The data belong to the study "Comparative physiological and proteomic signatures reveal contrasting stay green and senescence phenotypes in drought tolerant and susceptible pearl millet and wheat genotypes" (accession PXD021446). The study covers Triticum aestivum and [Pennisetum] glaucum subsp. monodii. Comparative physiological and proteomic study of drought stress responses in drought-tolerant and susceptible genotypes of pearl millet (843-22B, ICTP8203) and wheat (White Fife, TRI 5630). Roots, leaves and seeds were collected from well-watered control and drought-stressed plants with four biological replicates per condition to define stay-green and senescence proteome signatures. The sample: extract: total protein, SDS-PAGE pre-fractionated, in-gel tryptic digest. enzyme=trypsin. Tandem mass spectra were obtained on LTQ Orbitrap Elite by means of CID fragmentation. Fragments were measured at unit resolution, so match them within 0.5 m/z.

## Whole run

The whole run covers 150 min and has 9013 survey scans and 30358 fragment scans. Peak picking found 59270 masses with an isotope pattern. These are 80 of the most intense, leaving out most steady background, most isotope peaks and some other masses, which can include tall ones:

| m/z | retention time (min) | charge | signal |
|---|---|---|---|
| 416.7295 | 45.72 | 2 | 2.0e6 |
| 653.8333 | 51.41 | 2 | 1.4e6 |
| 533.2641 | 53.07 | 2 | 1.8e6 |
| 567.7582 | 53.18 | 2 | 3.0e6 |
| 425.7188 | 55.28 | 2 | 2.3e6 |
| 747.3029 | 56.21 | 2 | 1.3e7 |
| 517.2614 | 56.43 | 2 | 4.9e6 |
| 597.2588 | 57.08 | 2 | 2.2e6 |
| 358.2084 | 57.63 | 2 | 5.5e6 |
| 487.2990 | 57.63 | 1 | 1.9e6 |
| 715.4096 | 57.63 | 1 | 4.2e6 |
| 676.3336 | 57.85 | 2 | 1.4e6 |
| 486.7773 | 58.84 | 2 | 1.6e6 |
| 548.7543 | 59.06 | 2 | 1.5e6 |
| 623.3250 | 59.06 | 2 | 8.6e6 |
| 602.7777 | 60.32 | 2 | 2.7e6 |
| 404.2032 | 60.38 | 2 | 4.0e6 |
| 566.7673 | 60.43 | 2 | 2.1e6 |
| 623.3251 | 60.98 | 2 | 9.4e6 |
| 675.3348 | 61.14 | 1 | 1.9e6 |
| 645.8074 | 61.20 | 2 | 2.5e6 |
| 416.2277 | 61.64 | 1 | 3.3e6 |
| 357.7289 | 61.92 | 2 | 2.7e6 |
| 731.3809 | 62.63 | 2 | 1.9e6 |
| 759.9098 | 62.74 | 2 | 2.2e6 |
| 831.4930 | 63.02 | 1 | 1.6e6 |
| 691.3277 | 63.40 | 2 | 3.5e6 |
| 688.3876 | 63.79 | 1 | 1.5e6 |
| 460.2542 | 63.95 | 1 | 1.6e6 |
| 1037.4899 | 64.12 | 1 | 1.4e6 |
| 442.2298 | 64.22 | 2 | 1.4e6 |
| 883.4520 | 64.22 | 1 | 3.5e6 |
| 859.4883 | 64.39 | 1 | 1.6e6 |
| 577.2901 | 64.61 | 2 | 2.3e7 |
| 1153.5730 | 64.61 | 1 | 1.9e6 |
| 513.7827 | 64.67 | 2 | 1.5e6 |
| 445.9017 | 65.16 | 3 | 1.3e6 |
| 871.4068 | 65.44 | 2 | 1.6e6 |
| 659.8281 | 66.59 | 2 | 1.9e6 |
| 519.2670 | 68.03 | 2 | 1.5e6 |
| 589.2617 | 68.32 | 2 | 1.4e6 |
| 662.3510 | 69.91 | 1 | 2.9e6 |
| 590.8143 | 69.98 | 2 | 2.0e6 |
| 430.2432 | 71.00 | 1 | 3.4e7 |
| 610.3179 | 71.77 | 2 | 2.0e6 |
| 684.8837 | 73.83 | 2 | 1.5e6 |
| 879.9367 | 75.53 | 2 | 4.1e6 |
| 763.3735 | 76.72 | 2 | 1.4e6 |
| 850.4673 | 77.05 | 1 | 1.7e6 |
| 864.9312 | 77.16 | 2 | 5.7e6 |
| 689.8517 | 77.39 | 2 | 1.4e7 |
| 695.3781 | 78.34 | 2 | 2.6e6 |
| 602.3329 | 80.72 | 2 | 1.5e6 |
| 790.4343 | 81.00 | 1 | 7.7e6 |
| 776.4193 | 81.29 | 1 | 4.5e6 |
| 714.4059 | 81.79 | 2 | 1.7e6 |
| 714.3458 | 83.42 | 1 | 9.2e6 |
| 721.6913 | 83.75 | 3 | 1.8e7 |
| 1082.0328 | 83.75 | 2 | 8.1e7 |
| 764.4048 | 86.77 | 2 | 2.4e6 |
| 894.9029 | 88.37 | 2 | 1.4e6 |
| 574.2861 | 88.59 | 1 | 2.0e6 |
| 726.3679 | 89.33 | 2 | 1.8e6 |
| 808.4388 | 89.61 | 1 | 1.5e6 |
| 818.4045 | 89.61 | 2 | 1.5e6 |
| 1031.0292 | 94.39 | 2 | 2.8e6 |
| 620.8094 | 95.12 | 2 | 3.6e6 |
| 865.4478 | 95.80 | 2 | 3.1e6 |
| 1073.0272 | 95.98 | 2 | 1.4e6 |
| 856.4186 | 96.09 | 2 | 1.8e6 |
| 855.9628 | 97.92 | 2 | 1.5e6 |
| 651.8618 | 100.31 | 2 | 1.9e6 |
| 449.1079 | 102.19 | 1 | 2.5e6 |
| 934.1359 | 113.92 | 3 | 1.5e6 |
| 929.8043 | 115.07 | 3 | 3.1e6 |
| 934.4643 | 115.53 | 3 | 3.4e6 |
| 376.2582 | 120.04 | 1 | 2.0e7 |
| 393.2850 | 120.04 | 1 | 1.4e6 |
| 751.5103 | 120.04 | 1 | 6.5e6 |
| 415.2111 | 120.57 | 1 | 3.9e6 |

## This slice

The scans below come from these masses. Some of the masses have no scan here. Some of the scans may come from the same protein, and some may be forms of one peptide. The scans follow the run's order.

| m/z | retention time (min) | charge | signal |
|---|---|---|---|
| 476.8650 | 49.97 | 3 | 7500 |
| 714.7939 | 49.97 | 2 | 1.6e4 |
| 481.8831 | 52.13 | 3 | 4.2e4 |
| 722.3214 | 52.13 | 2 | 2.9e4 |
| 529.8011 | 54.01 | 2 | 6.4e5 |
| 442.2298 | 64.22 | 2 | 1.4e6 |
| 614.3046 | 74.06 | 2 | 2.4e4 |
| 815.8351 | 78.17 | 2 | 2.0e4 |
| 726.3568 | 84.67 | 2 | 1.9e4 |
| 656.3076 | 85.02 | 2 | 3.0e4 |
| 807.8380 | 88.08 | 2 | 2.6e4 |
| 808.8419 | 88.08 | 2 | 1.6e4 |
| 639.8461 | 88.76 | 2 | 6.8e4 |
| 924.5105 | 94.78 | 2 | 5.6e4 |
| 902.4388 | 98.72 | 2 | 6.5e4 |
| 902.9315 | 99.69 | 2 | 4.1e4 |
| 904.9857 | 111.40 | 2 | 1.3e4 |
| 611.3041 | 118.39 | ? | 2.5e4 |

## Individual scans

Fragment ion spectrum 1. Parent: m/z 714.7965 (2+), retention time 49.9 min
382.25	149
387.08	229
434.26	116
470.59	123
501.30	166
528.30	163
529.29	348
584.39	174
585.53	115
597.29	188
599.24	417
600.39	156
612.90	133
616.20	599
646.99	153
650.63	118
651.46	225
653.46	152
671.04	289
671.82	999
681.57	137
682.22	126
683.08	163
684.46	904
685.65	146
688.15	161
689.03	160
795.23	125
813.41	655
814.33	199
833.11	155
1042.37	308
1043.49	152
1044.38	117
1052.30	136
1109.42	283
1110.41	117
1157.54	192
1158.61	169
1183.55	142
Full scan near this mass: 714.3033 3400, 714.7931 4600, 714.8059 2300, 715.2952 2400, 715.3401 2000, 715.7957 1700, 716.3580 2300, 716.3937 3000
Assignments: {"387.08": "b3", "434.26": "y4", "501.30": "b4", "597.29": "y5", "599.24": "b5-NH3", "600.39": "b5-NH3 M+1", "616.20": "b5", "684.46": "y6", "685.65": "y6 M+1", "813.41": "y7", "1042.37": "y9", "1043.49": "y9 M+1", "1052.30": "b9", "1157.54": "y10", "1158.61": "y10 M+1", "1183.55": "b10"}
Call: RDDNDESYGMAR [firm, 99%]
Source protein: Tetraspanin-3 (CFC21_005437, A0A9R1IP02, Triticum aestivum)

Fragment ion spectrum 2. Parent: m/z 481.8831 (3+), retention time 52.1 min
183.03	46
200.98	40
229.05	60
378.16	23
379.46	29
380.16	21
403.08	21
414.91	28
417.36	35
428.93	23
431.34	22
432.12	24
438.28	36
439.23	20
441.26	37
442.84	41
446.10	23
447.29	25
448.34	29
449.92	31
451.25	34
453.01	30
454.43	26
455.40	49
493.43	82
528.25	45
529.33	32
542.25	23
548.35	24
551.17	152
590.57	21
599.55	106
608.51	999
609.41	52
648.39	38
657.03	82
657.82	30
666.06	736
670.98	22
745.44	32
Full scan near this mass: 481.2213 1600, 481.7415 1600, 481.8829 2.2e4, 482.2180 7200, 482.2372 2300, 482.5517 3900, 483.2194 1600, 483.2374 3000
Assignments: {"229.05": "b2", "378.16": "y6^2", "441.26": "y3", "442.84": "y7^2", "493.43": "y8^2 or b9-H2O^2", "528.25": "y4", "551.17": "y9^2", "599.55": "y10-H2O^2", "608.51": "y10^2", "657.03": "y11-H2O^2", "666.06": "y11^2"}
Call: LDDDTENLSHER [firm, 99%]
Source protein: HTH cro/C1-type domain-containing protein (CAMPLR22A2D_LOCUS3875, A0A3B6B2V4, Triticum aestivum)

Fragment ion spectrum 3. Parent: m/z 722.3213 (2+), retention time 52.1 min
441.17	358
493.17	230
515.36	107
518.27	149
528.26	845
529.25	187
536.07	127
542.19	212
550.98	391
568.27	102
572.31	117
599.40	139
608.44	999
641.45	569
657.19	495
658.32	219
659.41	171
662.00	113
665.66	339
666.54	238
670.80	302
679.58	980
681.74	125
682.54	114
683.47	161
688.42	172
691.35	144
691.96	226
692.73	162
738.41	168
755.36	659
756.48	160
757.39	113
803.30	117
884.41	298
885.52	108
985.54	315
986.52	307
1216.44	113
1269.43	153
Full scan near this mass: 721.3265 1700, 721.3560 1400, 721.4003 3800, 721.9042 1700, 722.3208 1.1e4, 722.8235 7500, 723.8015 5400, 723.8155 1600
Same neutral mass as scan 2, in a different charge state and at about the same time. The peaks in common include that scan's y3, y4, y9^2, y10^2 and y11^2.
Assignments: {"441.17": "y3", "493.17": "y8^2", "528.26": "y4", "529.25": "y4 M+1", "542.19": "b5-H2O", "550.98": "y9^2", "599.40": "y10-H2O^2", "608.44": "y10^2", "641.45": "y5", "665.66": "y11^2", "738.41": "y6-NH3", "755.36": "y6", "756.48": "y6 M+1", "803.30": "b7", "884.41": "y7", "885.52": "y7 M+1", "985.54": "y8", "1269.43": "b11"}
Call: LDDDTENLSHER [firm, 99%]
Source protein: HTH cro/C1-type domain-containing protein (CAMPLR22A2D_LOCUS3875, A0A3B6B2V4, Triticum aestivum)

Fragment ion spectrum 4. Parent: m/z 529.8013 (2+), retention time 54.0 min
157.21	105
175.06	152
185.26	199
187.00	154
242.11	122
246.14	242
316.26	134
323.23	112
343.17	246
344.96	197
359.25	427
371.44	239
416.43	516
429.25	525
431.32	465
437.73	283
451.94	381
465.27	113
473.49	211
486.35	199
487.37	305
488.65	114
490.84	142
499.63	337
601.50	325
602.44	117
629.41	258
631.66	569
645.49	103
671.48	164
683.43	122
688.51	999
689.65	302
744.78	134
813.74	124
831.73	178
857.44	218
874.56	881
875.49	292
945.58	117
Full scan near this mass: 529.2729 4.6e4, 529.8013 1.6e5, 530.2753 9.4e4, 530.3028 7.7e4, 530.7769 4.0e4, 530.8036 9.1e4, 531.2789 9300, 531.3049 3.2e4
Assignments: {"157.21": "a2 or y1-H2O", "175.06": "y1", "185.26": "b2", "242.11": "b3", "246.14": "y2", "344.96": "y6^2", "359.25": "y3", "437.73": "y8^2", "473.49": "y9^2", "601.50": "y5", "602.44": "y5 M+1", "671.48": "y6-NH3", "683.43": "b7-NH3", "688.51": "y6", "689.65": "y6 M+1", "874.56": "y8", "875.49": "y8 M+1", "945.58": "y9"}
Call: LAGESAK[Carbamyl]LAR [tentative, 60%]
Source protein: Histone H2B.2 (P05621, Triticum aestivum) (or a close relative), if the peptide is right

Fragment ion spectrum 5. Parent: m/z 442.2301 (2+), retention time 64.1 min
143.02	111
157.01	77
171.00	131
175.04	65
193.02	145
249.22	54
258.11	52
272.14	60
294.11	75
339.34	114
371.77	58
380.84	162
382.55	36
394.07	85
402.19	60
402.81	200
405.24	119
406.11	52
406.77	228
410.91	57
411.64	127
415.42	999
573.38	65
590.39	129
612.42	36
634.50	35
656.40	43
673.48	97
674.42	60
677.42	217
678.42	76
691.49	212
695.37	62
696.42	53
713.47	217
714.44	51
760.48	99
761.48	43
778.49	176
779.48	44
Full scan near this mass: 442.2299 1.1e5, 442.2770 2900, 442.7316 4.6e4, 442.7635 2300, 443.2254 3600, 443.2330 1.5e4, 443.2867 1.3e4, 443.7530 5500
Assignments: {"143.02": "a2", "171.00": "b2", "175.04": "y2-H2O", "193.02": "y2", "272.14": "b3", "294.11": "y3", "406.77": "y7^2", "415.42": "a4", "573.38": "b5-NH3", "590.39": "b5", "612.42": "y5", "673.48": "b6-H2O", "691.49": "b6", "695.37": "y6-H2O", "713.47": "y6", "714.44": "y6 M+1", "760.48": "b7-H2O", "778.49": "b7", "779.48": "b7 M+1"}
Call: AVTK[Carbamyl]FTSS [fair, 80%]
Source protein: Histone H2B.2 (P05621, Triticum aestivum), if the peptide is right

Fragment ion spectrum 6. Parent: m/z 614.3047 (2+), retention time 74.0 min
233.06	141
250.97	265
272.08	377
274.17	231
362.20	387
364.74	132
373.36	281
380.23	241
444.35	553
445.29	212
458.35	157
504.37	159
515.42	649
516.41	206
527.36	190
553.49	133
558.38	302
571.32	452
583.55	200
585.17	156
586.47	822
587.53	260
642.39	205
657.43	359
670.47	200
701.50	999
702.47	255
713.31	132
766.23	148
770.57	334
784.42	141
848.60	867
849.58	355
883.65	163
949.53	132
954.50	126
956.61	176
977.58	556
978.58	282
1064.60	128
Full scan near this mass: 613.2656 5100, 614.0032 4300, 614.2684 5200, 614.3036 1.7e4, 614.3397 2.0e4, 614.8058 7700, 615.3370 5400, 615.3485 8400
Assignments: {"274.17": "y2", "362.20": "b3-H2O", "373.36": "y3", "380.23": "b3", "444.35": "y4", "445.29": "y4 M+1", "515.42": "y5", "516.41": "y5 M+1", "527.36": "b4", "586.47": "y6", "587.53": "y6 M+1", "642.39": "b5", "701.50": "y7", "702.47": "y7 M+1", "713.31": "b6", "784.42": "b7", "848.60": "y8", "849.58": "y8 M+1", "954.50": "b9", "977.58": "y9", "978.58": "y9 M+1", "1064.60": "y10"}
Call: YSEFDAAAVVR [firm, 99%]
Source protein: Calcium and calcium/calmodulin-dependent serine/threonine-protein kinase (D9MZZ1, Triticum aestivum)

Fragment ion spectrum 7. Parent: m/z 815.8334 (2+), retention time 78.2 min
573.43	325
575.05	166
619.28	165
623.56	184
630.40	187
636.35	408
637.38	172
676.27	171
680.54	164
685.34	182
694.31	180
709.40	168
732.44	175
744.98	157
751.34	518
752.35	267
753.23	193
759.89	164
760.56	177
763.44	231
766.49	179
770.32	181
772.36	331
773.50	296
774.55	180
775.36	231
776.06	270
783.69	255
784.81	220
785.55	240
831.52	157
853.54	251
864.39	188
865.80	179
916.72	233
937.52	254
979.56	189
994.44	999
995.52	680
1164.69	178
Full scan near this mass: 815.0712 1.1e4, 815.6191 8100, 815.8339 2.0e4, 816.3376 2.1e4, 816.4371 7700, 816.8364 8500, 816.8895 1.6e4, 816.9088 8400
Assignments: {"619.28": "b6-H2O or y5-NH3", "636.35": "y5", "676.27": "b7-H2O", "694.31": "b7", "751.34": "y6", "752.35": "y6 M+1", "937.52": "y7", "994.44": "y8", "1164.69": "y10"}
Call: GFDM[Oxidation]GIGWDANM[Oxidation]ER [good, 90%]
Source protein: Uncharacterized protein (LOC123141852, W5GZ84, Triticum aestivum)

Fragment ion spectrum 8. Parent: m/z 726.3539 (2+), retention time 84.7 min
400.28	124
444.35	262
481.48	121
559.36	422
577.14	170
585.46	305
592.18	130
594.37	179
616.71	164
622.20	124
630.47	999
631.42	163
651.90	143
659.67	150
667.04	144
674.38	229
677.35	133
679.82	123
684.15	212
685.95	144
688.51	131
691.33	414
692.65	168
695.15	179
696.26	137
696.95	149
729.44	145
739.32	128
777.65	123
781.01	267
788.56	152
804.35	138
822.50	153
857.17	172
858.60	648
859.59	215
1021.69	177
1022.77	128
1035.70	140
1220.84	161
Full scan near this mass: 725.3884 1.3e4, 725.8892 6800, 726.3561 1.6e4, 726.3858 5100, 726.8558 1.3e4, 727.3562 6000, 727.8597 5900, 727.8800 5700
Assignments: {"444.35": "y4", "559.36": "y5", "594.37": "b5", "630.47": "y6", "631.42": "y6 M+1", "729.44": "y7", "822.50": "b7", "858.60": "y8", "859.59": "y8 M+1", "1021.69": "y9", "1022.77": "y9 M+1"}
Call: LSDDYEVADVLGR [firm, 99%]
Source protein: Calcium and calcium/calmodulin-dependent serine/threonine-protein kinase (D9MZZ1, Triticum aestivum)

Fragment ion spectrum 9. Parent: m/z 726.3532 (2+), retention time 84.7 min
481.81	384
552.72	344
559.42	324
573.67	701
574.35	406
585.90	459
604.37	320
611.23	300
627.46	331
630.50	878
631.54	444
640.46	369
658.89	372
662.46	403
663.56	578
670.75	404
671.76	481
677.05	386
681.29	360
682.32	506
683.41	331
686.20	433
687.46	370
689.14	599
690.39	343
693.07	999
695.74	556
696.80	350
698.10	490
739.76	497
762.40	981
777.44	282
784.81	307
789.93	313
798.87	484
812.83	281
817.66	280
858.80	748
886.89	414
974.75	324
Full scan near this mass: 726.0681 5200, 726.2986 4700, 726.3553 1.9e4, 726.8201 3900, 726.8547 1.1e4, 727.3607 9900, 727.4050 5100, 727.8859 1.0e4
Assignments: {"559.42": "y5", "630.50": "y6", "631.54": "y6 M+1"}
Call: LSDDYEVADVLGR [good, 90%]
Source protein: Calcium and calcium/calmodulin-dependent serine/threonine-protein kinase (D9MZZ1, Triticum aestivum)

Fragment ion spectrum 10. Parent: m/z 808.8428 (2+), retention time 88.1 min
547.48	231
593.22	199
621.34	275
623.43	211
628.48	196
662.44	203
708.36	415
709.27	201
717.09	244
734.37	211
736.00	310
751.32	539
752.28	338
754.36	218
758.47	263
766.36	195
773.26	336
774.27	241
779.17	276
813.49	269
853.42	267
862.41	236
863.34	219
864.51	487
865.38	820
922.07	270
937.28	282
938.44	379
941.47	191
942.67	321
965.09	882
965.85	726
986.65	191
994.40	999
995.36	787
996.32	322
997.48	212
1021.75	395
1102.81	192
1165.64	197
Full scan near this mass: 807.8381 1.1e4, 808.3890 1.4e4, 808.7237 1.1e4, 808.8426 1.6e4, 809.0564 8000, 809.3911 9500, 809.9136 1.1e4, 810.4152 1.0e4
Assignments: {"593.22": "a6", "621.34": "b6", "734.37": "y6-NH3", "751.32": "y6", "752.28": "y6 M+1", "864.51": "b8", "937.28": "y7", "994.40": "y8", "995.36": "y8 M+1"}
Call: GFDMGIGWDANM[Oxidation]ER via the M+2 peak [tentative, 50%]
Source protein: Uncharacterized protein (LOC123141852, W5GZ84, Triticum aestivum), if the peptide is right

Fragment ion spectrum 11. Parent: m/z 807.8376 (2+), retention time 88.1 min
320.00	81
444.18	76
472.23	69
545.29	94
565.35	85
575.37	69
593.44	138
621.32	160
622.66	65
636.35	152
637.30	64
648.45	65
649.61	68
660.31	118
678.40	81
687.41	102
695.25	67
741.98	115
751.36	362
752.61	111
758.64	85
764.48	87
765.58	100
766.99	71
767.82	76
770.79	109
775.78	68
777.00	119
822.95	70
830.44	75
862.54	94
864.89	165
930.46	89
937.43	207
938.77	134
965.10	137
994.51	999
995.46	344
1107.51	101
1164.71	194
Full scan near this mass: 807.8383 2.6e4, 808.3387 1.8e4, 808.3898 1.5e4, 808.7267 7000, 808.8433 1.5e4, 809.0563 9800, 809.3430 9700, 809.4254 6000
Against scan 7, the neutral mass is about 15.99 Da lighter. Recurring here: scan 7's y5, y6, y7 and y8. Moved by the same mass: scan 7's b7 to 678.40.
Assignments: {"545.29": "y9-H2O^2", "565.35": "y4", "593.44": "a6", "621.32": "b6", "636.35": "y5", "637.30": "y5 M+1", "648.45": "y11^2", "660.31": "b7-H2O", "678.40": "b7", "751.36": "y6", "937.43": "y7", "994.51": "y8", "995.46": "y8 M+1", "1107.51": "y9", "1164.71": "y10 or b11"}
Call: GFDMGIGWDANM[Oxidation]ER [firm, 99%]
Source protein: Uncharacterized protein (LOC123141852, W5GZ84, Triticum aestivum)

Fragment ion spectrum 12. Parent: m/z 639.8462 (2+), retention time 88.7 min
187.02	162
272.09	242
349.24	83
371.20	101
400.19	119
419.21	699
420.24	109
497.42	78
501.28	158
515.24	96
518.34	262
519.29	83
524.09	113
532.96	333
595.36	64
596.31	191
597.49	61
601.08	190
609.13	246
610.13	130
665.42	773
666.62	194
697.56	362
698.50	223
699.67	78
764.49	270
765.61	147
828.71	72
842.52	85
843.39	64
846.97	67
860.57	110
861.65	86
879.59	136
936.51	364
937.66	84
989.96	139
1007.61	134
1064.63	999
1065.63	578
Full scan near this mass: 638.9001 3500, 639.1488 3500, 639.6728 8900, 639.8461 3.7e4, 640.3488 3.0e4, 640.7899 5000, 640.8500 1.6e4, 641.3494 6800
Assignments: {"272.09": "y2 or b3", "400.19": "b5", "419.21": "y3", "420.24": "y3 M+1", "497.42": "b6-H2O", "501.28": "y4-NH3", "515.24": "b6", "518.34": "y4", "519.29": "y4 M+1", "532.96": "y10^2", "596.31": "b7-H2O", "597.49": "b7-H2O M+1", "665.42": "y5", "666.62": "y5 M+1", "764.49": "y6", "765.61": "y6 M+1", "842.52": "b9-H2O", "860.57": "b9", "879.59": "y7", "936.51": "y8", "937.66": "y8 M+1", "1007.61": "y9 or b10", "1064.63": "y10", "1065.63": "y10 M+1"}
Call: TIGAGDVFVFPR [firm, 99%]
Source protein: Germin-like protein (CFC21_010494, A0A9R1DKH3, Triticum aestivum)

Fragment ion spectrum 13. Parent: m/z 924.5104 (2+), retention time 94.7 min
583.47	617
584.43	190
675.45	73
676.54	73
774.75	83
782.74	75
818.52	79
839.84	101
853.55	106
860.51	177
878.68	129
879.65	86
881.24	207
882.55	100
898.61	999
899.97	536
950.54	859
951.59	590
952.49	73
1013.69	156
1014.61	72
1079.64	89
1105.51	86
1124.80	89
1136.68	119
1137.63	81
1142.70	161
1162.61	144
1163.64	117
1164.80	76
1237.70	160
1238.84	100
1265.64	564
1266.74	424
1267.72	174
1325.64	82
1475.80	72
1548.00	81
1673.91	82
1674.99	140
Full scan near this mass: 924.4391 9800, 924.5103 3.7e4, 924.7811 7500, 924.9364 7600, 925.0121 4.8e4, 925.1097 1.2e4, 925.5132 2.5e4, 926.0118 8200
Assignments: {"583.47": "y5", "584.43": "y5 M+1", "818.52": "b8-NH3", "839.84": "y14^2", "898.61": "y7", "950.54": "b9", "951.59": "b9 M+1", "1013.69": "y8", "1014.61": "y8 M+1", "1136.68": "b10", "1137.63": "b10 M+1", "1237.70": "a11", "1265.64": "b11", "1266.74": "b11 M+1", "1475.80": "b13", "1548.00": "y13-NH3", "1673.91": "b15"}
Call: [Acetyl]-AGIGPIRQDWEPIVVR [firm, 99%]
Source protein: HTH cro/C1-type domain-containing protein (CAMPLR22A2D_LOCUS3875, A0A3B6B2V4, Triticum aestivum)

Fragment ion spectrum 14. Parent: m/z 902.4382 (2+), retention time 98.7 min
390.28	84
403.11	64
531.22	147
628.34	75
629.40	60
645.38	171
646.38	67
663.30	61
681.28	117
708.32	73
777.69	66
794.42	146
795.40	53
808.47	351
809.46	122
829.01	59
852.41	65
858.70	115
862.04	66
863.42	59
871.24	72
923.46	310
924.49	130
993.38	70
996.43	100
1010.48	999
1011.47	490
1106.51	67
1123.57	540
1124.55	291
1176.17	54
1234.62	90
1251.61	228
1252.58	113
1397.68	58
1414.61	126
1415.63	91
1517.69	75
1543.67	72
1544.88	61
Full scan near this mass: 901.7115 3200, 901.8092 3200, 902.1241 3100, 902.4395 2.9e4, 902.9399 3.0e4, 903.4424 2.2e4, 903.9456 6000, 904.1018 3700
Assignments: {"390.28": "b3", "531.22": "y4", "628.34": "y5-NH3", "645.38": "y5", "646.38": "y5 M+1", "663.30": "b5-H2O", "681.28": "b5", "794.42": "b6", "795.40": "b6 M+1", "808.47": "y6", "809.46": "y6 M+1", "829.01": "y13^2", "863.42": "b7-H2O", "923.46": "y7", "924.49": "y7 M+1", "993.38": "y8-NH3", "996.43": "b8", "1010.48": "y8", "1011.47": "y8 M+1", "1106.51": "y9-NH3", "1123.57": "y9", "1124.55": "y9 M+1", "1234.62": "y10-NH3", "1251.61": "y10", "1252.58": "y10 M+1", "1397.68": "y11-NH3", "1414.61": "y11", "1415.63": "y11 M+1", "1543.67": "y12"}
Call: FLEYQLSDYNGWLR [firm, 99%]
Source protein: Tetraspanin-3 (CFC21_005437, A0A9R1IP02, Triticum aestivum)

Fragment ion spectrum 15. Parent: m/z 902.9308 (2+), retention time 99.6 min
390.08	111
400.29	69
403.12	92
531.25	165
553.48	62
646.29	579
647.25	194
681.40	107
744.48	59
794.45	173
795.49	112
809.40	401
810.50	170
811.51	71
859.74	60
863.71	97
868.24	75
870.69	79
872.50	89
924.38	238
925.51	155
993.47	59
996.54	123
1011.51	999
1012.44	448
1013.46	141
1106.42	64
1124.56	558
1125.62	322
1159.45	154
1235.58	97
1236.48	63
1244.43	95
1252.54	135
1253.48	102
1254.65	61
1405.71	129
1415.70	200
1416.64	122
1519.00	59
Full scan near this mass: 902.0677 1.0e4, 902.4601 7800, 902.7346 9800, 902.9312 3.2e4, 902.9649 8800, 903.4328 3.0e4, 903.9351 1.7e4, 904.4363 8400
Compared with scan 14, this peptide measures about 0.99 Da heavier. Shared peaks include that scan's b3, b5, b6, b8 and y4.
Assignments: {"390.08": "b3", "531.25": "y4", "553.48": "b4", "646.29": "y5", "647.25": "y5 M+1", "681.40": "b5", "794.45": "b6", "795.49": "b6 M+1", "809.40": "y6", "810.50": "y6 M+1", "924.38": "y7", "925.51": "y7 M+1", "993.47": "y8-H2O", "996.54": "b8", "1011.51": "y8", "1012.44": "y8 M+1", "1106.42": "y9-H2O", "1124.56": "y9", "1125.62": "y9 M+1", "1159.45": "b9", "1235.58": "y10-NH3", "1236.48": "y10-NH3 M+1", "1252.54": "y10", "1253.48": "y10 M+1", "1415.70": "y11", "1416.64": "y11 M+1"}
Call: FLEYQLSDYN[Deamidated]GWLR [firm, 98%]
Source protein: Tetraspanin-3 (CFC21_005437, A0A9R1IP02, Triticum aestivum)

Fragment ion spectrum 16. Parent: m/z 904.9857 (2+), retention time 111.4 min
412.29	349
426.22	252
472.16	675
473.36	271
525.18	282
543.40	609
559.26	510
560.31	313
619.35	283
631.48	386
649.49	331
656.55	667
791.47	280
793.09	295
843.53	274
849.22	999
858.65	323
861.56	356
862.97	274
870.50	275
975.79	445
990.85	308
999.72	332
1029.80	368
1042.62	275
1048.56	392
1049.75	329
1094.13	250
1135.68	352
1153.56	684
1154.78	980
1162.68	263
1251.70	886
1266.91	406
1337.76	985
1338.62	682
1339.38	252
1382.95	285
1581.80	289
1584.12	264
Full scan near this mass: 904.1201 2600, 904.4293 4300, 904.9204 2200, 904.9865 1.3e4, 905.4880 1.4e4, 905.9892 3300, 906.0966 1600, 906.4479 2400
Assignments: {"472.16": "y4", "473.36": "y4 M+1", "525.18": "b6-H2O", "543.40": "b6", "559.26": "y5", "656.55": "b7", "791.47": "y15^2", "858.65": "y8", "1048.56": "b11-H2O", "1049.75": "b11-H2O M+1", "1153.56": "y11", "1266.91": "y12", "1337.76": "b14", "1338.62": "b14 M+1", "1581.80": "y15"}
Call: [Acetyl]-AGGSLDLPVVDLASPDLK [good, 90%]
Source protein: Fe2OG dioxygenase domain-containing protein (LOC123049570, A0A3B5Y0B9, Triticum aestivum)

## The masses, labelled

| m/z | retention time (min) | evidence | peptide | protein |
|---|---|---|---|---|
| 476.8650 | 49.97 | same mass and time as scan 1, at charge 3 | RDDNDESYGMAR | Tetraspanin-3 (A0A9R1IP02) |
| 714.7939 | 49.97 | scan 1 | RDDNDESYGMAR | Tetraspanin-3 (A0A9R1IP02) |
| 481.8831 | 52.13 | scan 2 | LDDDTENLSHER | HTH cro/C1-type domain-containing protein (A0A3B6B2V4) |
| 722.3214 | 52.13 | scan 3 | LDDDTENLSHER | HTH cro/C1-type domain-containing protein (A0A3B6B2V4) |
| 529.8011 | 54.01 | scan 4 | LAGESAK[Carbamyl]LAR (uncertain) | Histone H2B.2 (P05621) (or a close relative), if the peptide is right |
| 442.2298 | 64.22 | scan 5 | AVTK[Carbamyl]FTSS (uncertain) | Histone H2B.2 (P05621), if the peptide is right |
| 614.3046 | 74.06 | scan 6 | YSEFDAAAVVR | Calcium and calcium/calmodulin-dependent serine/threonine-protein kinase (D9MZZ1) |
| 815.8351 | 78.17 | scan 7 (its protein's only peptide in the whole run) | GFDM[Oxidation]GIGWDANM[Oxidation]ER | Uncharacterized protein (W5GZ84) (rests on one peptide) |
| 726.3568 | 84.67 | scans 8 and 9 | LSDDYEVADVLGR | Calcium and calcium/calmodulin-dependent serine/threonine-protein kinase (D9MZZ1) |
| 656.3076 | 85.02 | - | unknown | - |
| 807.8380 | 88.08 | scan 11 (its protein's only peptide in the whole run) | GFDMGIGWDANM[Oxidation]ER | Uncharacterized protein (W5GZ84) (rests on one peptide) |
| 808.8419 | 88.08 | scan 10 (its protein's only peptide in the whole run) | GFDMGIGWDANM[Oxidation]ER via the M+2 peak (only a guess) | Uncharacterized protein (W5GZ84), if the peptide is right (rests on one peptide) |
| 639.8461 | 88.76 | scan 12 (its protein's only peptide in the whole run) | TIGAGDVFVFPR | Germin-like protein (A0A9R1DKH3) (rests on one peptide) |
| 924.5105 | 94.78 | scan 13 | [Acetyl]-AGIGPIRQDWEPIVVR | HTH cro/C1-type domain-containing protein (A0A3B6B2V4) |
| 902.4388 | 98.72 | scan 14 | FLEYQLSDYNGWLR | Tetraspanin-3 (A0A9R1IP02) |
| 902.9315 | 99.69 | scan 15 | FLEYQLSDYN[Deamidated]GWLR | Tetraspanin-3 (A0A9R1IP02) |
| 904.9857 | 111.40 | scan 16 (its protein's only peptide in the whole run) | [Acetyl]-AGGSLDLPVVDLASPDLK | Fe2OG dioxygenase domain-containing protein (A0A3B5Y0B9) (rests on one peptide) |
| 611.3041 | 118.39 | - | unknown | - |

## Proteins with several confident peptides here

- Scans 1, 14 and 15: 2 peptides of Tetraspanin-3 (CFC21_005437, A0A9R1IP02, Triticum aestivum). These scans cover residues 111-124 and 272-283 of its 294 residues.
- Scans 2, 3 and 13: 2 peptides of HTH cro/C1-type domain-containing protein (CAMPLR22A2D_LOCUS3875, A0A3B6B2V4, Triticum aestivum). These scans cover residues 2-17 and 67-78 of its 142 residues.
- Scans 6, 8 and 9: 2 peptides of Calcium and calcium/calmodulin-dependent serine/threonine-protein kinase (D9MZZ1, Triticum aestivum). These scans cover residues 9-21 and 139-149 of its 522 residues.